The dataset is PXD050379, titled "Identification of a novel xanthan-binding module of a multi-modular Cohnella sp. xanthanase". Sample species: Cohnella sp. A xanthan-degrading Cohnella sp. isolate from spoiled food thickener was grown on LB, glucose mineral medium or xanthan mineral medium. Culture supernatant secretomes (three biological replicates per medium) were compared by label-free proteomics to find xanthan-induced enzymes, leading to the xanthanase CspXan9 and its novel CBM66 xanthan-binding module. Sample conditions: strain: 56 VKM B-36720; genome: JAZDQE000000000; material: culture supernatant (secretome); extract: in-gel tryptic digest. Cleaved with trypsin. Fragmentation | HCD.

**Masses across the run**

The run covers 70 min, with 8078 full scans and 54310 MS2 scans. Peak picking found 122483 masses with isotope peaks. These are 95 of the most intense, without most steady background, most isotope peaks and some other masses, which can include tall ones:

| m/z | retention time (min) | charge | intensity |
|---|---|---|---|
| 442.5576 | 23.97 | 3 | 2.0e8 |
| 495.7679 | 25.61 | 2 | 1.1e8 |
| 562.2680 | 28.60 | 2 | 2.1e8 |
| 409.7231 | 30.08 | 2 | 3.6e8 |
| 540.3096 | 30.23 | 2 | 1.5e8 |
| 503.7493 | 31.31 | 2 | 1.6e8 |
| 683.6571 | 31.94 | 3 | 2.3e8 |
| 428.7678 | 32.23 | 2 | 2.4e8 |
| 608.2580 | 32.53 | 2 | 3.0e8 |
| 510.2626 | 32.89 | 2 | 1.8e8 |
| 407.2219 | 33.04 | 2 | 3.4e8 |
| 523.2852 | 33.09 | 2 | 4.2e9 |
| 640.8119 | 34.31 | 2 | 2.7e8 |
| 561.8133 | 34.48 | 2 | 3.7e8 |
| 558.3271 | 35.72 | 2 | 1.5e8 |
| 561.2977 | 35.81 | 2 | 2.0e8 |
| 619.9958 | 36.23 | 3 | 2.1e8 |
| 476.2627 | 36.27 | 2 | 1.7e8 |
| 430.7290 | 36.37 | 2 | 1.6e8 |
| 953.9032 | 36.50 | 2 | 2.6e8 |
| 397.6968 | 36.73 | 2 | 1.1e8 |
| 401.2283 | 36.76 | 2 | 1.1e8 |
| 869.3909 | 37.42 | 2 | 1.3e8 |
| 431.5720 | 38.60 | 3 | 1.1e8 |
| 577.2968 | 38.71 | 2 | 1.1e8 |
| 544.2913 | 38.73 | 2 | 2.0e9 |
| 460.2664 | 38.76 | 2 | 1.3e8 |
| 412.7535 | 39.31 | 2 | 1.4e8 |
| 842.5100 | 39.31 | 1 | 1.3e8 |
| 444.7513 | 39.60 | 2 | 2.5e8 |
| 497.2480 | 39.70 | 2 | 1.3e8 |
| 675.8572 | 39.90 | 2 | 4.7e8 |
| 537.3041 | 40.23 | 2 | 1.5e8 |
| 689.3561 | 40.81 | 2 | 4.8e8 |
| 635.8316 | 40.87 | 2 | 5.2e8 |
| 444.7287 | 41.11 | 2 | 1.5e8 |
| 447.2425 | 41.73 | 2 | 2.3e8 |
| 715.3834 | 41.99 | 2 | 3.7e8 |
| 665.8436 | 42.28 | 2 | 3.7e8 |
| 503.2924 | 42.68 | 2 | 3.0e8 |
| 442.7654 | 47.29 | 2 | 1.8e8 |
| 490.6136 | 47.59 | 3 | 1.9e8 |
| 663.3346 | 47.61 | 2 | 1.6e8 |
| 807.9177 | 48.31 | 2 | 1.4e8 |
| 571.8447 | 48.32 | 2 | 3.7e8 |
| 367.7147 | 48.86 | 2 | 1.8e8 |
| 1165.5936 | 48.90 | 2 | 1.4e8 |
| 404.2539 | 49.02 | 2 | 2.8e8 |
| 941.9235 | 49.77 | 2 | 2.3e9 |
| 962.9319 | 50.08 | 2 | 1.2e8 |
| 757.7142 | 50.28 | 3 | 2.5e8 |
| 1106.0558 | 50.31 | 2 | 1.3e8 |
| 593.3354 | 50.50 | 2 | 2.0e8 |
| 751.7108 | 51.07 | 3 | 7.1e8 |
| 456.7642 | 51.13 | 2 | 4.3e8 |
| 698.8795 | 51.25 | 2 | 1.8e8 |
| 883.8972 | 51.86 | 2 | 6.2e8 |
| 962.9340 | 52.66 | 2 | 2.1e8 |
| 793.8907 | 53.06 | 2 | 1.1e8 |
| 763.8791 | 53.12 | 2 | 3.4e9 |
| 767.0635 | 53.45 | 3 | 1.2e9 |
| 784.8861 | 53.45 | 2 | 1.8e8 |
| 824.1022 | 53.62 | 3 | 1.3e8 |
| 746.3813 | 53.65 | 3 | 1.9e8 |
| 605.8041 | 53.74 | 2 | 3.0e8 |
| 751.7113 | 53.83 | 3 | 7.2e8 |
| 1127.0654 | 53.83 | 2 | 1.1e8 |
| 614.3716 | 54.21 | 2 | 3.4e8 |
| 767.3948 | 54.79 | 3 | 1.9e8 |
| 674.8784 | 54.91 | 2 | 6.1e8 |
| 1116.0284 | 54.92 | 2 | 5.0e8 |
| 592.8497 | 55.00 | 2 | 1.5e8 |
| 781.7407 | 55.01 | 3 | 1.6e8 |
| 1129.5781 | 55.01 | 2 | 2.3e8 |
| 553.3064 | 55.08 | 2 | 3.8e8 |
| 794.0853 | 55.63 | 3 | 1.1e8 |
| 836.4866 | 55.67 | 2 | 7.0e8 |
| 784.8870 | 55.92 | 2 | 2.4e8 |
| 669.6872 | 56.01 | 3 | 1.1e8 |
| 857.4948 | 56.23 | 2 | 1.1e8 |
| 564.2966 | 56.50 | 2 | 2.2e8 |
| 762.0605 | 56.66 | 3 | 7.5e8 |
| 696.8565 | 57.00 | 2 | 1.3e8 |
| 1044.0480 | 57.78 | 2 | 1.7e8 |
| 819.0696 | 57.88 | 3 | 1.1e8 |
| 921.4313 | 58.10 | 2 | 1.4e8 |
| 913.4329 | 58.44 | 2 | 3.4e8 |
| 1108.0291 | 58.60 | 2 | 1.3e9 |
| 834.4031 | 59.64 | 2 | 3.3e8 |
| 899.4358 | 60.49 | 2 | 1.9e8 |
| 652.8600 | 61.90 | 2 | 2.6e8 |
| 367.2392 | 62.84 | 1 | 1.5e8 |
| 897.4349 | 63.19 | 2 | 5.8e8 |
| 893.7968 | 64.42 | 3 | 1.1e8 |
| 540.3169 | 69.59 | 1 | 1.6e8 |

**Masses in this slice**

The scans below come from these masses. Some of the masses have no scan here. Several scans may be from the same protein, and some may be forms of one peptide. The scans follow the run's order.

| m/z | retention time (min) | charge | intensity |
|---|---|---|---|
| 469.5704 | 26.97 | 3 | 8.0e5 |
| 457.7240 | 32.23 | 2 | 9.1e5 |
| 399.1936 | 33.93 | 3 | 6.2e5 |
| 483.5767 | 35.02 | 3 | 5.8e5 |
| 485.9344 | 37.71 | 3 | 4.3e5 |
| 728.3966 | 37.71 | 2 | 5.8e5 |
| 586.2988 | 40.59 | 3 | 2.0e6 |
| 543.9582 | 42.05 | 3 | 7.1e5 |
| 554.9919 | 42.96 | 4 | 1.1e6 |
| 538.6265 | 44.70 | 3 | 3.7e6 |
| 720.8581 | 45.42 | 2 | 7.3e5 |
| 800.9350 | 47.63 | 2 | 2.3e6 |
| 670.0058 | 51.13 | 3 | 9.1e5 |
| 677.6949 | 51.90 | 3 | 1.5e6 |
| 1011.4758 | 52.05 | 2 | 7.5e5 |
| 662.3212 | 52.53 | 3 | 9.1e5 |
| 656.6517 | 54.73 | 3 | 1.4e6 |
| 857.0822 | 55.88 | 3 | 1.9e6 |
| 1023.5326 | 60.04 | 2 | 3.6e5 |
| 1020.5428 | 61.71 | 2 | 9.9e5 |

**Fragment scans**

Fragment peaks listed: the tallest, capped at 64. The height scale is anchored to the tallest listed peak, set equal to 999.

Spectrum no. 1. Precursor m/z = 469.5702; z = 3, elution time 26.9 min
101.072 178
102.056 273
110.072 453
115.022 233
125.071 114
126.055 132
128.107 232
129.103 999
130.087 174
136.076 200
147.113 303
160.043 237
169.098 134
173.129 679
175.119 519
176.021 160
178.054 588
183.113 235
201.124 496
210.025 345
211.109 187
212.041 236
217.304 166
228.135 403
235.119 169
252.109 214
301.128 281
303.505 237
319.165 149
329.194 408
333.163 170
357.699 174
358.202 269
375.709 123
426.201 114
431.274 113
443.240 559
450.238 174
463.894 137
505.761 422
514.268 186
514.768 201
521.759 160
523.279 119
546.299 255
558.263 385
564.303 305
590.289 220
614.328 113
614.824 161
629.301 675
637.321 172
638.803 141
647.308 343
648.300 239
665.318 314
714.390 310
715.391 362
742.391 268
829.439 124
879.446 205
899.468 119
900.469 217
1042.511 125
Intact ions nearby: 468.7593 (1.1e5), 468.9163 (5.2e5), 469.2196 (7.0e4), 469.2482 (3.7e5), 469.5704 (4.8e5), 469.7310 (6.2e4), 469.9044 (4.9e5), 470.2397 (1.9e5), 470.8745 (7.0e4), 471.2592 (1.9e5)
Marked peaks:
m/z 175.119: y1
m/z 329.194: y3
m/z 443.240: y4
m/z 558.263: y5
m/z 629.301: y6
m/z 742.391: y7
m/z 879.446: y8
m/z 1042.511: y9
m/z 521.759: y9(2+)
m/z 590.289: y10(2+)
m/z 647.308: y11(2+)
m/z 228.135: b2
m/z 665.318: b5
m/z 333.163: b5(2+)
m/z 638.803: y11-NH3(2+)
m/z 211.109: b2-NH3
m/z 637.321: a5
m/z 463.894: prec-NH3(3+)
m/z 110.072: immonium H
m/z 136.076: immonium Y
Sequence: INHYHIADNPGR (99%)
From: TIM barrel protein (KB449_07185, A0ABT6TFX6, Cohnella hashimotonis)

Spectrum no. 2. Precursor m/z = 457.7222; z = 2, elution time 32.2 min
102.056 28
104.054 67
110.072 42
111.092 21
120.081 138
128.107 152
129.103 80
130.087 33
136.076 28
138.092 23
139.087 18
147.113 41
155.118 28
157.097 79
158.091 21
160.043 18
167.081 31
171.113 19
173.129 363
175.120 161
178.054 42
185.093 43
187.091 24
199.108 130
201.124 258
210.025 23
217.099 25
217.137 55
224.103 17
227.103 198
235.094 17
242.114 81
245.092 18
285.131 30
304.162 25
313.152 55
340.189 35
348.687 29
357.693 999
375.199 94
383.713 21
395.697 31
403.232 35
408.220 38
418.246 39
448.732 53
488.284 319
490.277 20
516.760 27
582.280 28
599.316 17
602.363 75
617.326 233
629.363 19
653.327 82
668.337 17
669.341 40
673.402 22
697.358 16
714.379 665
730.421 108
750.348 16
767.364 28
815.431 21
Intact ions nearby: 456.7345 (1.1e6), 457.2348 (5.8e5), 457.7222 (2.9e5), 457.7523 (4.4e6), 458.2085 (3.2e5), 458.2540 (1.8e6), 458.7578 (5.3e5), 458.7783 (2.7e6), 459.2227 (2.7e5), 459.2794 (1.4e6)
Marked peaks:
m/z 175.120: y1
m/z 304.162: y2
m/z 403.232: y3
m/z 653.327: y5
m/z 767.364: y6
m/z 158.091: y1-NH3
m/z 750.348: y6-NH3
m/z 245.092: b2-NH3
m/z 102.056: immonium E
m/z 120.081: immonium F
m/z 136.076: immonium Y
Sequence: FNSYVER (90%)
From: S-layer homology domain-containing protein (KB449_33190, A0ABT6TSL8, Cohnella hashimotonis)

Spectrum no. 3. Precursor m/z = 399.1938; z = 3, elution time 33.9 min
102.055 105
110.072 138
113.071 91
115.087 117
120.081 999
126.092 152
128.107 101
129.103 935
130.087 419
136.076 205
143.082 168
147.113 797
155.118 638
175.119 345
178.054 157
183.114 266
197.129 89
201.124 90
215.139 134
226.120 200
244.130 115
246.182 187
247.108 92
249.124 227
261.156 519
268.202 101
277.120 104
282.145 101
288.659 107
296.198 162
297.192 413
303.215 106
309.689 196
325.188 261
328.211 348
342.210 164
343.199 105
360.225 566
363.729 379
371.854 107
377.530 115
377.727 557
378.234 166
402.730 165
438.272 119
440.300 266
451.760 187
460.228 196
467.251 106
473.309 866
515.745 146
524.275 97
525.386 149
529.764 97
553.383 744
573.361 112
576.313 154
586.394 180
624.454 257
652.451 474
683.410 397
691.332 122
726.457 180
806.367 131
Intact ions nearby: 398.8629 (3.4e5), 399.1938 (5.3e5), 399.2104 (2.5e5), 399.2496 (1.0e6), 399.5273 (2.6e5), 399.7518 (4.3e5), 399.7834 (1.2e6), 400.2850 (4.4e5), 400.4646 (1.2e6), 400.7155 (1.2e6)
Marked peaks:
m/z 147.113: y1
m/z 303.215: y2
m/z 576.313: y5
m/z 288.659: y5(2+)
m/z 691.332: y6
m/z 806.367: y7
m/z 460.228: y8(2+)
m/z 277.120: b2
m/z 129.103: y1-H2O
m/z 130.087: y1-NH3
m/z 515.745: y9-H2O(2+)
m/z 249.124: a2
m/z 102.055: immonium E
m/z 120.081: immonium F
Sequence: FELDDGTDRK (99%)
From: UPF0473 protein KB449_17315 (KB449_17315, A0ABT6TIU1, Cohnella hashimotonis)

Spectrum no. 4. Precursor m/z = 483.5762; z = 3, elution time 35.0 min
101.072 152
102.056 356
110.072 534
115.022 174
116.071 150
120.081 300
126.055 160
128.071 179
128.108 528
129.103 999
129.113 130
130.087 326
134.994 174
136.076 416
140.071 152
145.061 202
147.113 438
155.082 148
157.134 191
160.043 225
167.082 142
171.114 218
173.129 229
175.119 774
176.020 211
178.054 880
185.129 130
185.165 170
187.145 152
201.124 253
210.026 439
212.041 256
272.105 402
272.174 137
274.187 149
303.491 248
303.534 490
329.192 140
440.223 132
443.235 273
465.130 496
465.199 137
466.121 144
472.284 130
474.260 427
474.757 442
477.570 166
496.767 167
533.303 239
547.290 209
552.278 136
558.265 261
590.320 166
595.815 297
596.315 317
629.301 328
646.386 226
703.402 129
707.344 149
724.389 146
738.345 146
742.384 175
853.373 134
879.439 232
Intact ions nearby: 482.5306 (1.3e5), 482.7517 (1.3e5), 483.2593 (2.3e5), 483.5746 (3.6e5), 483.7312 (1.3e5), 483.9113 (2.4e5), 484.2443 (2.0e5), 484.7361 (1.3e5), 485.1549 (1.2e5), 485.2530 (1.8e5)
Relative to scan 1, this peptide measures about 42.02 Da heavier. Recurring here: that scan's y1, y3, y4, y5, y6, y7 and y8.
Marked peaks:
m/z 175.119: y1
m/z 329.192: y3
m/z 443.235: y4
m/z 558.265: y5
m/z 629.301: y6
m/z 742.384: y7
m/z 879.439: y8
m/z 440.223: y8(2+)
m/z 128.108: a1
m/z 477.570: prec-H2O(3+)
m/z 110.072: immonium H
m/z 129.113: immonium R
m/z 136.076: immonium Y
Sequence: (ac)-INHYHIADNPGR (55%)
From: TIM barrel protein (KB449_07185, A0ABT6TFX6, Cohnella hashimotonis), if the peptide is right

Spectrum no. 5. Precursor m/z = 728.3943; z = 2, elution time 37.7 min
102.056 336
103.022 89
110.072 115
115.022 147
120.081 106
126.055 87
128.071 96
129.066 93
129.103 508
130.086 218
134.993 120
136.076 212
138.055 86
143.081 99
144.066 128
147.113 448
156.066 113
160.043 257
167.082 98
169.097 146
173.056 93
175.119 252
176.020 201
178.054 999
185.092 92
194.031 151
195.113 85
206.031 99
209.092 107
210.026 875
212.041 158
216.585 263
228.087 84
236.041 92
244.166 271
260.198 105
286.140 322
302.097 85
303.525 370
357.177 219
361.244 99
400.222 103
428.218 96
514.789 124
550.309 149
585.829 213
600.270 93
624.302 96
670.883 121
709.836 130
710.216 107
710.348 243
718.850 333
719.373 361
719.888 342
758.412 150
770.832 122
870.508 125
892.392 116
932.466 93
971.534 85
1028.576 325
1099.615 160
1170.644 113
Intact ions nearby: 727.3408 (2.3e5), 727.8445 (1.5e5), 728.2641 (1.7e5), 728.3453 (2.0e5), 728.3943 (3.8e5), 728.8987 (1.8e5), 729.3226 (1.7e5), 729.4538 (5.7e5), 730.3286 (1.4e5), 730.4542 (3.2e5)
Marked peaks:
m/z 147.113: y1
m/z 260.198: y2
m/z 361.244: y3
m/z 870.508: y8
m/z 1028.576: y10
m/z 514.789: y10(2+)
m/z 1099.615: y11
m/z 550.309: y11(2+)
m/z 1170.644: y12
m/z 585.829: y12(2+)
m/z 670.883: y14(2+)
m/z 173.056: b2
m/z 286.140: b3
m/z 357.177: b4
m/z 428.218: b5
m/z 129.103: y1-H2O
m/z 130.086: y1-NH3
m/z 400.222: a5
m/z 719.888: prec-NH3(2+)
m/z 110.072: immonium H
Sequence: DGLAAGTHTATVTIK (99%)
From: S-layer homology domain-containing protein (KB449_33190, A0ABT6TSL8, Cohnella hashimotonis)

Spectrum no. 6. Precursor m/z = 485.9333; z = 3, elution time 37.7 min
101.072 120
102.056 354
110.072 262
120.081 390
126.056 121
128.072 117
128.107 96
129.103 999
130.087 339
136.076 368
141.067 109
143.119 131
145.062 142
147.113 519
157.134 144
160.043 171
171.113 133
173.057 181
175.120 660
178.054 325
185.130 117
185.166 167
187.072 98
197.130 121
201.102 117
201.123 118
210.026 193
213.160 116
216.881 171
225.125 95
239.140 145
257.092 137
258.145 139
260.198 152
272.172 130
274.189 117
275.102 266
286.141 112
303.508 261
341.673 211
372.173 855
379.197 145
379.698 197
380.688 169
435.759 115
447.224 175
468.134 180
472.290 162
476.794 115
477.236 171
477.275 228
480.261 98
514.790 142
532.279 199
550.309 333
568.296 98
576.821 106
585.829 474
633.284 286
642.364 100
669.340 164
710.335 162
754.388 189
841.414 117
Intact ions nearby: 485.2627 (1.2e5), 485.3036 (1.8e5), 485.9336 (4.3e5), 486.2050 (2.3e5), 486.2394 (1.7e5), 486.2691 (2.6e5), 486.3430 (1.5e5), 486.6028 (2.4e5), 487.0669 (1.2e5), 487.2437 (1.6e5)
The same neutral mass as scan 5, in a different charge state and at about the same time. The peaks in common include scan 5's b2, b3, y1, y2, y10(2+), y11(2+) and y12(2+).
Marked peaks:
m/z 147.113: y1
m/z 260.198: y2
m/z 435.759: y8(2+)
m/z 514.790: y10(2+)
m/z 550.309: y11(2+)
m/z 585.829: y12(2+)
m/z 642.364: y13(2+)
m/z 173.057: b2
m/z 286.141: b3
m/z 129.103: y1-H2O
m/z 130.087: y1-NH3
m/z 477.275: y9-H2O(2+)
m/z 576.821: y12-H2O(2+)
m/z 145.062: a2
m/z 258.145: a3
m/z 480.261: prec-NH3(3+)
m/z 110.072: immonium H
Sequence: DGLAAGTHTATVTIK (99%)
From: S-layer homology domain-containing protein (KB449_33190, A0ABT6TSL8, Cohnella hashimotonis)

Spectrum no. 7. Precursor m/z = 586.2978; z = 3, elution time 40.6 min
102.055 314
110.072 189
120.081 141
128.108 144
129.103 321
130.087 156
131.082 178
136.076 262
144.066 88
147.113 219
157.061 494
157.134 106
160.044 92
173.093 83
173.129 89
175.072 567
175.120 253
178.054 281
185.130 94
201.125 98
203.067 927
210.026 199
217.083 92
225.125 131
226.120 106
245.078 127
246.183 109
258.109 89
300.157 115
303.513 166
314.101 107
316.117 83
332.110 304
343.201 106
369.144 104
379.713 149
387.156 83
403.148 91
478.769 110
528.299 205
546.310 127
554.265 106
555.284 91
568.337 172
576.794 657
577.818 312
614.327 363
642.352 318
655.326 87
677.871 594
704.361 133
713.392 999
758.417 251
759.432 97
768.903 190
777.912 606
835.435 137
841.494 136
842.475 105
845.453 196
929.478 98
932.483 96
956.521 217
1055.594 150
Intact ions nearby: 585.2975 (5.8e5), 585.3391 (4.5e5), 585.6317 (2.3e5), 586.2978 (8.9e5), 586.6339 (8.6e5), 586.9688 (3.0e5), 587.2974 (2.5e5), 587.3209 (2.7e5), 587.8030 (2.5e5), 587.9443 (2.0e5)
Marked peaks:
m/z 147.113: y1
m/z 246.183: y2
m/z 614.327: y6
m/z 713.392: y7
m/z 841.494: y8
m/z 956.521: y9
m/z 478.769: y9(2+)
m/z 1055.594: y10
m/z 528.299: y10(2+)
m/z 777.912: y15(2+)
m/z 835.435: y16(2+)
m/z 203.067: b2
m/z 332.110: b3
m/z 129.103: y1-H2O
m/z 130.087: y1-NH3
m/z 768.903: y15-H2O(2+)
m/z 314.101: b3-H2O
m/z 175.072: a2
m/z 217.083: internal DE-CO
m/z 245.078: internal DE
m/z 258.109: internal EGA
m/z 343.201: internal VDK
m/z 387.156: internal EGAE
m/z 102.055: immonium E
m/z 110.072: immonium H
Sequence: SDEGAEIVDKVGSSHVK (95%) or SDEAGEIVDKVGSSHVK (5%)
The order of two neighbouring residues is in doubt.
From: TIM barrel protein (KB449_07185, A0ABT6TFX6, Cohnella hashimotonis)

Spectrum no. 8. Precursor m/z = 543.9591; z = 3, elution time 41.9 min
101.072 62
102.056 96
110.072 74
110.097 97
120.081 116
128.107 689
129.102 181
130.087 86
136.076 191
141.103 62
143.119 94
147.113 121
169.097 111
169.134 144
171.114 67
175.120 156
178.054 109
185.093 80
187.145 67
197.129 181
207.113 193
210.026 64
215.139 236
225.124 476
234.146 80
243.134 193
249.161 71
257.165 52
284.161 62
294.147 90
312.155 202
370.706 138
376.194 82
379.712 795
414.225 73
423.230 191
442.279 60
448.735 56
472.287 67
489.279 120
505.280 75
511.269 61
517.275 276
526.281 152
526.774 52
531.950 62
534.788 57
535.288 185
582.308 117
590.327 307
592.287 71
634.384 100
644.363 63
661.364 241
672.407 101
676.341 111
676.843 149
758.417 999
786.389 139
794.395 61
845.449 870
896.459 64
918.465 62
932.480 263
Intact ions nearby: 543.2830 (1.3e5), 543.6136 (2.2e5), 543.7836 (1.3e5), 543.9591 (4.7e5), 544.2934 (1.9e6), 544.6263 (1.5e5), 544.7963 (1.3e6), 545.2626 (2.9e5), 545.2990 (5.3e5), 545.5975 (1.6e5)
Marked peaks:
m/z 147.113: y1
m/z 234.146: y2
m/z 634.384: y6
m/z 511.269: b4
m/z 582.308: b5
m/z 794.395: b7
m/z 129.102: y1-H2O
m/z 130.087: y1-NH3
m/z 215.139: y4-NH3(2+)
m/z 197.129: b2-CH4SO
m/z 110.072: immonium H
Sequence: M(ox)IHLAPDTTSTIVSK (90%)
From: Fe-S cluster assembly protein SufB (sufB, A0ABT6TD87, Cohnella hashimotonis)

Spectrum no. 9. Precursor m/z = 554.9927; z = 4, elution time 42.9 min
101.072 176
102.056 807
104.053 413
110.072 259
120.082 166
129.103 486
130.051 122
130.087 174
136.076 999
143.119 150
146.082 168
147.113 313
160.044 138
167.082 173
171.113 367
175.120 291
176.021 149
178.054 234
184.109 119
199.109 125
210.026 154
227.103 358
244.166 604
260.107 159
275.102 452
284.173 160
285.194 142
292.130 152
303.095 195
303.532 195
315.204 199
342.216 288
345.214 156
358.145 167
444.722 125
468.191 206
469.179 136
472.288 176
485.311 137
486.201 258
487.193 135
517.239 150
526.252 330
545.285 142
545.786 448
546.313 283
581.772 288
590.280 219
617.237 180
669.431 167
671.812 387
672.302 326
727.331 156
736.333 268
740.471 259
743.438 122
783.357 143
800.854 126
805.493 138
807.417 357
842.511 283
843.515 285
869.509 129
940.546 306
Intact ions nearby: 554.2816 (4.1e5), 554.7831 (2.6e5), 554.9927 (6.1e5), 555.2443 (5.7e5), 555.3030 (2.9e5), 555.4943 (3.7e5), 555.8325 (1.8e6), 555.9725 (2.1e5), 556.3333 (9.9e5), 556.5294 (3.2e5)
Marked peaks:
m/z 147.113: y1
m/z 284.173: y2
m/z 444.722: y7(2+)
m/z 526.252: y8(2+)
m/z 590.280: y9(2+)
m/z 671.812: y10(2+)
m/z 736.333: y11(2+)
m/z 800.854: y12(2+)
m/z 260.107: b2
m/z 486.201: b4
m/z 617.237: b5
m/z 129.103: y1-H2O
m/z 130.087: y1-NH3
m/z 581.772: y9-NH3(2+)
m/z 727.331: y11-H2O(2+)
m/z 468.191: b4-H2O
m/z 469.179: b4-NH3
m/z 101.072: a1
m/z 358.145: internal MPE
m/z 102.056: immonium E
m/z 104.053: immonium M
m/z 110.072: immonium H
m/z 120.082: immonium F
m/z 136.076: immonium Y
Sequence: QMPEMEEYQYGFRDEHK (99%)
From: Fe-S cluster assembly protein SufB (sufB, A0ABT6TD87, Cohnella hashimotonis)

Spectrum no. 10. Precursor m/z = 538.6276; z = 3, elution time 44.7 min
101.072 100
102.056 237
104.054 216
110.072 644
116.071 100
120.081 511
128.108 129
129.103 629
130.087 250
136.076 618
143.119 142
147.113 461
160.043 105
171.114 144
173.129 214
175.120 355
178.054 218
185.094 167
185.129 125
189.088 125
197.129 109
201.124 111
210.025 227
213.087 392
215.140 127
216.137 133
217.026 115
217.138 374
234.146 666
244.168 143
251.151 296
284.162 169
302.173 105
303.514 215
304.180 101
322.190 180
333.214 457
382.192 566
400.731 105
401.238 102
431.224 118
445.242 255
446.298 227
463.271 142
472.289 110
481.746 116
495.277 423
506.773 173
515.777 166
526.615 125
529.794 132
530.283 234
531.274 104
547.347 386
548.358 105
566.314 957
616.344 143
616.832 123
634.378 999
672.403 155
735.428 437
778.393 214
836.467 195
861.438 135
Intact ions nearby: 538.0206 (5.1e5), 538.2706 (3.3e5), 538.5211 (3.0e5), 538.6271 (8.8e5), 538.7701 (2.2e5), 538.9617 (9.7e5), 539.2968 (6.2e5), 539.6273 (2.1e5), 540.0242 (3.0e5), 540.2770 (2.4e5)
Against scan 8, the neutral mass is about 15.99 Da lighter. Recurring here: scan 8's y1, y2 and y6. Moved by the same mass: scan 8's b4 to 495.277, b5 to 566.314, b7 to 778.393.
Marked peaks:
m/z 147.113: y1
m/z 234.146: y2
m/z 333.214: y3
m/z 446.298: y4
m/z 547.347: y5
m/z 634.378: y6
m/z 735.428: y7
m/z 382.192: b3
m/z 495.277: b4
m/z 566.314: b5
m/z 778.393: b7
m/z 129.103: y1-H2O
m/z 130.087: y1-NH3
m/z 216.137: y2-H2O
m/z 215.140: y4-NH3(2+)
m/z 515.777: y10-H2O(2+)
m/z 861.438: b8-H2O
m/z 431.224: b8-H2O(2+)
m/z 481.746: b9-H2O(2+)
m/z 217.138: a2
m/z 185.094: internal PD-CO
m/z 185.129: internal LA
m/z 189.088: internal TS
m/z 213.087: internal PD
m/z 251.151: internal IH
m/z 284.162: internal STI-H2O
m/z 302.173: internal STI
m/z 322.190: internal HLA
m/z 401.238: internal STIV
m/z 104.054: immonium M
m/z 110.072: immonium H
Sequence: MIHLAPDTTSTIVSK (99%)
From: Fe-S cluster assembly protein SufB (sufB, A0ABT6TD87, Cohnella hashimotonis)

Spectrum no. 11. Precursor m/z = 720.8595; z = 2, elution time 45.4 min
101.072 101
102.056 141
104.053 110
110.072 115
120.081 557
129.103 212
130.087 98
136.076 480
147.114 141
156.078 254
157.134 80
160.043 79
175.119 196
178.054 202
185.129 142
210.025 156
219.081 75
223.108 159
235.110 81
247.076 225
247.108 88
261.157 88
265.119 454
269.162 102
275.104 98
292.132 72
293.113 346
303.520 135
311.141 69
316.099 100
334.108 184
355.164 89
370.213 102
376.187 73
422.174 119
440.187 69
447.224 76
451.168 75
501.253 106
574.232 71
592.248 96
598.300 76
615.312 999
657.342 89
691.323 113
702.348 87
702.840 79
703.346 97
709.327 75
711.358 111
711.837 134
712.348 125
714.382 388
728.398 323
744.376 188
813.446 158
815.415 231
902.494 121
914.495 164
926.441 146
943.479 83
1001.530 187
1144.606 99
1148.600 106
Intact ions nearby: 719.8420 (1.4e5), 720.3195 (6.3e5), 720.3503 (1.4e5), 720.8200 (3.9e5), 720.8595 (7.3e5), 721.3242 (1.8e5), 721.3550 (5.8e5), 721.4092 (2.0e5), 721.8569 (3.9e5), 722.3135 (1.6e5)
Marked peaks:
m/z 147.114: y1
m/z 261.157: y2
m/z 376.187: y3
m/z 447.224: y4
m/z 615.312: y6
m/z 714.382: y7
m/z 813.446: y8
m/z 914.495: y9
m/z 1001.530: y10
m/z 1148.600: y11
m/z 293.113: b2
m/z 440.187: b3
m/z 129.103: y1-H2O
m/z 130.087: y1-NH3
m/z 275.104: b2-H2O
m/z 422.174: b3-H2O
m/z 709.327: b6-H2O
m/z 102.056: a1
m/z 265.119: a2
m/z 712.348: prec-NH3(2+)
m/z 235.110: internal FS
m/z 311.141: internal YF
m/z 355.164: internal PAAD
m/z 120.081: immonium F
m/z 136.076: immonium Y
Sequence: EYFSTVVPAADNK (99%)
From: Fe-S cluster assembly protein SufB (sufB, A0ABT6TD87, Cohnella hashimotonis)

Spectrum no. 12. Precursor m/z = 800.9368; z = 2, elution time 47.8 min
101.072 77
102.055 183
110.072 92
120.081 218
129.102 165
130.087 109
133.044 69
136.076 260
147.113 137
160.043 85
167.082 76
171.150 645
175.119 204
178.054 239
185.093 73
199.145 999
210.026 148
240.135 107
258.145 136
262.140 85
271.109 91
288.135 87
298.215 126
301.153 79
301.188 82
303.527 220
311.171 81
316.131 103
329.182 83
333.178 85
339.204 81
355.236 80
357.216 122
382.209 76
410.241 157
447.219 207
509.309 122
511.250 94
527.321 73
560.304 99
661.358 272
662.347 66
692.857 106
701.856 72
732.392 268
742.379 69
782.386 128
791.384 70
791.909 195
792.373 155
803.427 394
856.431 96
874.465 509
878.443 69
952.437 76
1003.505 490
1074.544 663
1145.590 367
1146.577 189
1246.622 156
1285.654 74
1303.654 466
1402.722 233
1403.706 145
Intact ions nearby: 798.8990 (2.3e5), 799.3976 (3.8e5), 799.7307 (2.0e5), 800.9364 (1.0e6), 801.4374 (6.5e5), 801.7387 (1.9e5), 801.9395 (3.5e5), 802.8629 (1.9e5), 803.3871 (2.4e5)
Marked peaks: no ion series assigned
Sequence: no peptide assigned

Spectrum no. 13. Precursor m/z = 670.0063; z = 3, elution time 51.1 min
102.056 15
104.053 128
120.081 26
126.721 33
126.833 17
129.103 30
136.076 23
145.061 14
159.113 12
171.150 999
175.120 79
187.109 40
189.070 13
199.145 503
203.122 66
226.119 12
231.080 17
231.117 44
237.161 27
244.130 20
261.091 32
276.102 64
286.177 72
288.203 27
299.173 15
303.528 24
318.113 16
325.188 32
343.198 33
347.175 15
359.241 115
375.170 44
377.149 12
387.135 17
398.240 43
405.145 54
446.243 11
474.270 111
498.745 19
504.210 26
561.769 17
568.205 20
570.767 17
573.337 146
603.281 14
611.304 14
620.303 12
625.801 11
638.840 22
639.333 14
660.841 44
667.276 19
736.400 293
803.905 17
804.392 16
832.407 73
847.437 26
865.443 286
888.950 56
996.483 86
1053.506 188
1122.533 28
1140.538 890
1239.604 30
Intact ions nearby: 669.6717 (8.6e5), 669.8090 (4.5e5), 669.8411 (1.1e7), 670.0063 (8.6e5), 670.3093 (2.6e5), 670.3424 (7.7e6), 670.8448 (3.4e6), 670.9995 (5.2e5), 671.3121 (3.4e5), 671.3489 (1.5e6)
Marked peaks:
m/z 175.120: y1
m/z 638.840: y11(2+)
m/z 803.905: y15(2+)
m/z 832.407: y16(2+)
m/z 888.950: y17(2+)
m/z 231.117: b2
m/z 244.130: y4-NH3(2+)
m/z 203.122: a2
m/z 104.053: immonium M
m/z 120.081: immonium F
Sequence: MVIGGTGDGLFSPDRDITR at M+1 (80%)
From: S-layer homology domain-containing protein (KB449_33190, A0ABT6TSL8, Cohnella hashimotonis), if the peptide is right

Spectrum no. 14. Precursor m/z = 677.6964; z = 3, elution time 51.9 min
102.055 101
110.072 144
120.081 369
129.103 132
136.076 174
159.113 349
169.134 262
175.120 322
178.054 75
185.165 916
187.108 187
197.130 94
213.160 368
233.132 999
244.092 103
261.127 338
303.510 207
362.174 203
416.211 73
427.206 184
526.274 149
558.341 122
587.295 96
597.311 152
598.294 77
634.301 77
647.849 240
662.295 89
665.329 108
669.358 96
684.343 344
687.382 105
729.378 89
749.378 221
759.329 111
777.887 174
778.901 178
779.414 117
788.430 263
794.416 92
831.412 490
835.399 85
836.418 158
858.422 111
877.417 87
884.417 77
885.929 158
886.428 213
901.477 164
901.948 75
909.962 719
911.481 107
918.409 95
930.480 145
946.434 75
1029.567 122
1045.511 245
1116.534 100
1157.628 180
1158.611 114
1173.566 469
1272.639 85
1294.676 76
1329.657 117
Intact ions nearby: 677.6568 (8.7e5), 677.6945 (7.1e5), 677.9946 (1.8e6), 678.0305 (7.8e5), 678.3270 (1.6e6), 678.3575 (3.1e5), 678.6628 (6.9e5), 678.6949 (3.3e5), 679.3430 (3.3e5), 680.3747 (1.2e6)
Marked peaks:
m/z 175.120: y1
m/z 558.341: y5
m/z 687.382: y6
m/z 788.430: y7
m/z 1029.567: y9
m/z 1157.628: y10
m/z 1294.676: y11
m/z 647.849: y11(2+)
m/z 729.378: y12(2+)
m/z 778.901: y13(2+)
m/z 836.418: y14(2+)
m/z 909.962: y15(2+)
m/z 213.160: b2
m/z 669.358: y6-H2O
m/z 185.165: a2
m/z 362.174: internal VFD
m/z 102.055: immonium E
m/z 110.072: immonium H
m/z 120.081: immonium F
m/z 136.076: immonium Y
Sequence: LVFDVYHQQITEGNVIR (99%)
From: TIM barrel protein (KB449_07185, A0ABT6TFX6, Cohnella hashimotonis)

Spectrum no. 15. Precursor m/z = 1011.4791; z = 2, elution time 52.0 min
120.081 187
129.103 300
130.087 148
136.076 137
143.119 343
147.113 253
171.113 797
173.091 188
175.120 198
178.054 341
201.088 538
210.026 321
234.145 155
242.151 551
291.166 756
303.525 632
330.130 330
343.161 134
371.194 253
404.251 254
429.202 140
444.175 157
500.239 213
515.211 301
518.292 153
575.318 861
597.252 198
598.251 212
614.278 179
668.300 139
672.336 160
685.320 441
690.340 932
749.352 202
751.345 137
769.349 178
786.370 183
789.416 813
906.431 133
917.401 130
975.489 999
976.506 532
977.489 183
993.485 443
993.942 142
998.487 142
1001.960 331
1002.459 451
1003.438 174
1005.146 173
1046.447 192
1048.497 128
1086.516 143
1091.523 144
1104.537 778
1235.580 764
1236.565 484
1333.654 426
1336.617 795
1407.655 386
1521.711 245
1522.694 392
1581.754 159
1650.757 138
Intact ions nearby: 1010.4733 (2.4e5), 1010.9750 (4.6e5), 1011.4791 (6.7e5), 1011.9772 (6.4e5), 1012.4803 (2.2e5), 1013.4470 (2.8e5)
Marked peaks:
m/z 147.113: y1
m/z 234.145: y2
m/z 291.166: y3
m/z 404.251: y4
m/z 518.292: y5
m/z 575.318: y6
m/z 690.340: y7
m/z 789.416: y8
m/z 975.489: y9
m/z 1104.537: y10
m/z 1235.580: y11
m/z 1336.617: y12
m/z 1407.655: y13
m/z 1521.711: y14
m/z 1650.757: y15
m/z 171.113: b2
m/z 242.151: b3
m/z 371.194: b4
m/z 500.239: b5
m/z 614.278: b6
m/z 685.320: b7
m/z 786.370: b8
m/z 917.401: b9
m/z 1046.447: b10
m/z 129.103: y1-H2O
m/z 130.087: y1-NH3
m/z 672.336: y7-H2O
m/z 1086.516: y10-H2O
m/z 597.252: b6-NH3
m/z 668.300: b7-NH3
m/z 769.349: b8-NH3
m/z 143.119: a2
m/z 1001.960: prec-H2O(2+)
m/z 1002.459: prec-NH3(2+)
m/z 173.091: internal AT
m/z 201.088: internal AE
m/z 330.130: internal AEE
m/z 429.202: internal VAEE
m/z 444.175: internal AEEN
m/z 598.251: b6-NH3 isotope
Sequence: AVAEENATMEWVDGNIGSK at M+1 (99%)
From: Fe-S cluster assembly protein SufB (sufB, A0ABT6TD87, Cohnella hashimotonis)

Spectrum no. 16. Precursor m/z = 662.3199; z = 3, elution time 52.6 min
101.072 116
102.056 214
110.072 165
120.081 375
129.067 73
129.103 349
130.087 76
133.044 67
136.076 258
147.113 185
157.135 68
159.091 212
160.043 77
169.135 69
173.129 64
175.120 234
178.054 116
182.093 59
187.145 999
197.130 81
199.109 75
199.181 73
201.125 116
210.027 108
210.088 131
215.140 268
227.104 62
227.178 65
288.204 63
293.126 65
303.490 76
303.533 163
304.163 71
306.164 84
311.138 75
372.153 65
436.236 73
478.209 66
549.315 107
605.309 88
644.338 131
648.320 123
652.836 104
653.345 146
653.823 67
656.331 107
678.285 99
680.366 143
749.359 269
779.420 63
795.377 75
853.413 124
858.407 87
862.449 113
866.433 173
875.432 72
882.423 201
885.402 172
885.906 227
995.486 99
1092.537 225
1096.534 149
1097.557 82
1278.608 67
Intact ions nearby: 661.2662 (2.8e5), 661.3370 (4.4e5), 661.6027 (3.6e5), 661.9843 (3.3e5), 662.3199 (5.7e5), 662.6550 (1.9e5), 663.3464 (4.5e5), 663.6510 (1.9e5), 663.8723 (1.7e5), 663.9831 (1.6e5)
Marked peaks:
m/z 175.120: y1
m/z 436.236: y3
m/z 549.315: y4
m/z 680.366: y5
m/z 866.433: y6
m/z 995.486: y7
m/z 1092.537: y8
m/z 1278.608: y10
m/z 885.402: y14(2+)
m/z 215.140: b2
m/z 853.413: y14-CH4SO(2+)
m/z 197.130: b2-H2O
m/z 187.145: a2
m/z 102.056: immonium E
m/z 120.081: immonium F
m/z 159.091: immonium W
m/z 885.906: y14(2+) isotope
Sequence: TISEM(ox)KGEPEWMLNFR at M+1 (99%)
From: Fe-S cluster assembly protein SufB (sufB, A0ABT6TD87, Cohnella hashimotonis)

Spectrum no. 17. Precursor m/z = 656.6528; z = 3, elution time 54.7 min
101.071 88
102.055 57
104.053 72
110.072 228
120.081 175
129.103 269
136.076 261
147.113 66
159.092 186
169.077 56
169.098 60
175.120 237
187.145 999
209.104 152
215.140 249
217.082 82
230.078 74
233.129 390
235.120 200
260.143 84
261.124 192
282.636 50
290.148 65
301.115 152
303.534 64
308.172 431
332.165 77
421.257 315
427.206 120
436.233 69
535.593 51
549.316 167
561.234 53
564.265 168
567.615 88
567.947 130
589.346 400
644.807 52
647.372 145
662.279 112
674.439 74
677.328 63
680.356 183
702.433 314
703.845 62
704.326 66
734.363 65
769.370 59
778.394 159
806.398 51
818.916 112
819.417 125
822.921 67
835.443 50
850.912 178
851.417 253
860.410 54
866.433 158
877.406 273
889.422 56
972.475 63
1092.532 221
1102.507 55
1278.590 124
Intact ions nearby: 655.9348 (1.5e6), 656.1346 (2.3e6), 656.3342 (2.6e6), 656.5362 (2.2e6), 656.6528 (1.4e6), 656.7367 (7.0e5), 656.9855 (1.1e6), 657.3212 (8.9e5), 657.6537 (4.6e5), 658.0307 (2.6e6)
Marked peaks:
m/z 175.120: y1
m/z 436.233: y3
m/z 549.316: y4
m/z 680.356: y5
m/z 866.433: y6
m/z 1092.532: y8
m/z 1278.590: y10
m/z 703.845: y11(2+)
m/z 769.370: y12(2+)
m/z 877.406: y14(2+)
m/z 215.140: b2
m/z 1102.507: b10
m/z 332.165: y5-NH3(2+)
m/z 187.145: a2
m/z 102.055: immonium E
m/z 104.053: immonium M
m/z 120.081: immonium F
m/z 159.092: immonium W
Sequence: TISEMKGEPEWMLNFR (99%)
From: Fe-S cluster assembly protein SufB (sufB, A0ABT6TD87, Cohnella hashimotonis)

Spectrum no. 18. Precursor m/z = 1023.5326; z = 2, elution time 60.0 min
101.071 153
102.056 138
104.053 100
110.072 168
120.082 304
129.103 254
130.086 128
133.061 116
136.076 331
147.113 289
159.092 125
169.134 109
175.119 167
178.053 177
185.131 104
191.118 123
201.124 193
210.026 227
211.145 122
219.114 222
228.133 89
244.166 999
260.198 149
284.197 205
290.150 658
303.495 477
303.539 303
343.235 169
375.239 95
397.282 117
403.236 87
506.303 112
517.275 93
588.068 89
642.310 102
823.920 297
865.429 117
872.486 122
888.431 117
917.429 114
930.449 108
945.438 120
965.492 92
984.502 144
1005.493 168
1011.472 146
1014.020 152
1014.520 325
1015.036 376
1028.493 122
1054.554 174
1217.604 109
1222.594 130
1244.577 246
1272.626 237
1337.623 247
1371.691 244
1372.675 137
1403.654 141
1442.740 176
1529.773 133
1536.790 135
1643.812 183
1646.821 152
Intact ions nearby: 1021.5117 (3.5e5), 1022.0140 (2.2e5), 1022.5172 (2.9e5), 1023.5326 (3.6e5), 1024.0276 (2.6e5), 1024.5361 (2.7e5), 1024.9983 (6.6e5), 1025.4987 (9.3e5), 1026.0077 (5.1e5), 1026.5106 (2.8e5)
Marked peaks:
m/z 147.113: y1
m/z 244.166: y2
m/z 343.235: y3
m/z 506.303: y4
m/z 1054.554: y10
m/z 1272.626: y11
m/z 1371.691: y12
m/z 1442.740: y13
m/z 1529.773: y14
m/z 1643.812: y15
m/z 219.114: b2
m/z 290.150: b3
m/z 403.236: b4
m/z 517.275: b5
m/z 129.103: y1-H2O
m/z 130.086: y1-NH3
m/z 191.118: a2
m/z 375.239: a4
m/z 1014.520: prec-H2O(2+)
m/z 185.131: internal AL
m/z 228.133: internal LN
m/z 120.082: immonium F
m/z 136.076: immonium Y
m/z 159.092: immonium W
Sequence: FAALNSAVW(diox)SGGSFIYVPK (90%)
From: Fe-S cluster assembly protein SufB (sufB, A0ABT6TD87, Cohnella hashimotonis)

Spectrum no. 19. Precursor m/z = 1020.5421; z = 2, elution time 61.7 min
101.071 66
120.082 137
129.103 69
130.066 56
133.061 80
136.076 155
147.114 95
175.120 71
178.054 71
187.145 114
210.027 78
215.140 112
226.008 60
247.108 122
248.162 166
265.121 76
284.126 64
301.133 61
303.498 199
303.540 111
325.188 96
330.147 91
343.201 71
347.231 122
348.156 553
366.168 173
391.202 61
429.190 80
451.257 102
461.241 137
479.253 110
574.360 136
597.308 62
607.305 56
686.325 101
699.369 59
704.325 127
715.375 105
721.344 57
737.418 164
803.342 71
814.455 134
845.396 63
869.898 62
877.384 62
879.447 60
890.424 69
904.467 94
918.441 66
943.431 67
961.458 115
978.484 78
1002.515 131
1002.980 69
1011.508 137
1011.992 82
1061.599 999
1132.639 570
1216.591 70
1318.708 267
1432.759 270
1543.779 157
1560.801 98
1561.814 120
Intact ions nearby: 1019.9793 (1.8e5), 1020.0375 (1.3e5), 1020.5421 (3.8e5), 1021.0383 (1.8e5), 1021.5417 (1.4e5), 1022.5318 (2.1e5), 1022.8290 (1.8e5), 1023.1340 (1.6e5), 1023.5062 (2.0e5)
Marked peaks:
m/z 147.114: y1
m/z 248.162: y2
m/z 347.231: y3
m/z 574.360: y5
m/z 737.418: y6
m/z 1061.599: y9
m/z 1132.639: y10
m/z 1318.708: y11
m/z 1432.759: y12
m/z 1560.801: y13
m/z 265.121: b2
m/z 366.168: b3
m/z 479.253: b4
m/z 607.305: b5
m/z 721.344: b6
m/z 978.484: b8
m/z 129.103: y1-H2O
m/z 1543.779: y13-NH3
m/z 879.447: y15-NH3(2+)
m/z 247.108: b2-H2O
m/z 348.156: b3-H2O
m/z 461.241: b4-H2O
m/z 704.325: b6-NH3
m/z 961.458: b8-NH3
m/z 451.257: a4
m/z 1011.508: prec-NH3(2+)
m/z 187.145: internal TI-CO
m/z 215.140: internal TI
m/z 301.133: internal NW
m/z 325.188: internal PNI
m/z 343.201: internal TIQ
m/z 391.202: internal NIY
m/z 429.190: internal QNW
m/z 715.375: internal PNIYNL
m/z 101.071: immonium Q
m/z 136.076: immonium Y
m/z 1561.814: y13 isotope
Sequence: YTTIQNWAPNIYNLVTK at M+1 (99%)
From: Fe-S cluster assembly protein SufB (sufB, A0ABT6TD87, Cohnella hashimotonis)

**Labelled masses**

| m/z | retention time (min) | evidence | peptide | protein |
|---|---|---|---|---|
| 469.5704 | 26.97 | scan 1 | INHYHIADNPGR | TIM barrel protein (A0ABT6TFX6) |
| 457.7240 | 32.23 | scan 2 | FNSYVER | S-layer homology domain-containing protein (A0ABT6TSL8) |
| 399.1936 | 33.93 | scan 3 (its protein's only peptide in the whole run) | FELDDGTDRK | UPF0473 protein KB449_17315 (A0ABT6TIU1) (rests on one peptide) |
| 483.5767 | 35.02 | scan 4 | (ac)-INHYHIADNPGR (uncertain) | TIM barrel protein (A0ABT6TFX6), if the peptide is right |
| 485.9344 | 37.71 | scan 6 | DGLAAGTHTATVTIK | S-layer homology domain-containing protein (A0ABT6TSL8) |
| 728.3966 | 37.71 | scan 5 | DGLAAGTHTATVTIK | S-layer homology domain-containing protein (A0ABT6TSL8) |
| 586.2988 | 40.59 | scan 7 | SDEGAEIVDKVGSSHVK | TIM barrel protein (A0ABT6TFX6) |
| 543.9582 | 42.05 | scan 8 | M(ox)IHLAPDTTSTIVSK | sufB |
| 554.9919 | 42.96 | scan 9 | QMPEMEEYQYGFRDEHK | sufB |
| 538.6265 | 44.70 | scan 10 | MIHLAPDTTSTIVSK | sufB |
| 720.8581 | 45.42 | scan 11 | EYFSTVVPAADNK | sufB |
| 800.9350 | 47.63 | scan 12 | not assigned | - |
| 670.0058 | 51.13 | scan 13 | MVIGGTGDGLFSPDRDITR at M+1 (uncertain) | S-layer homology domain-containing protein (A0ABT6TSL8), if the peptide is right |
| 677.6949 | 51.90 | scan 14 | LVFDVYHQQITEGNVIR | TIM barrel protein (A0ABT6TFX6) |
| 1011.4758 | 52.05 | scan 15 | AVAEENATMEWVDGNIGSK at M+1 | sufB |
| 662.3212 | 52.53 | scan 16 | TISEM(ox)KGEPEWMLNFR at M+1 | sufB |
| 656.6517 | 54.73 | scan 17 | TISEMKGEPEWMLNFR | sufB |
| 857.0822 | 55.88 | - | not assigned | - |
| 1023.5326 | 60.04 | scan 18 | FAALNSAVW(diox)SGGSFIYVPK | sufB |
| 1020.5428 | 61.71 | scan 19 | YTTIQNWAPNIYNLVTK at M+1 | sufB |

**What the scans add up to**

- Scans 1, 7 and 14: 3 peptides of TIM barrel protein (KB449_07185, A0ABT6TFX6, Cohnella hashimotonis). These scans cover residues 150-183 and 192-203 of its 255 residues. Scan 4 may belong here too.
- Scans 2, 5 and 6: 2 peptides of S-layer homology domain-containing protein (KB449_33190, A0ABT6TSL8, Cohnella hashimotonis). These scans cover residues 1063-1077 and 1608-1614 of its 1858 residues. Scan 13 may belong here too.
- Scans 8, 9, 10, 11, 15, 16, 17, 18 and 19: 7 peptides of Fe-S cluster assembly protein SufB (sufB, A0ABT6TD87, Cohnella hashimotonis). These scans cover residues 4-20, 36-51, 159-190, 258-274, 276-294 and 331-345 of its 465 residues.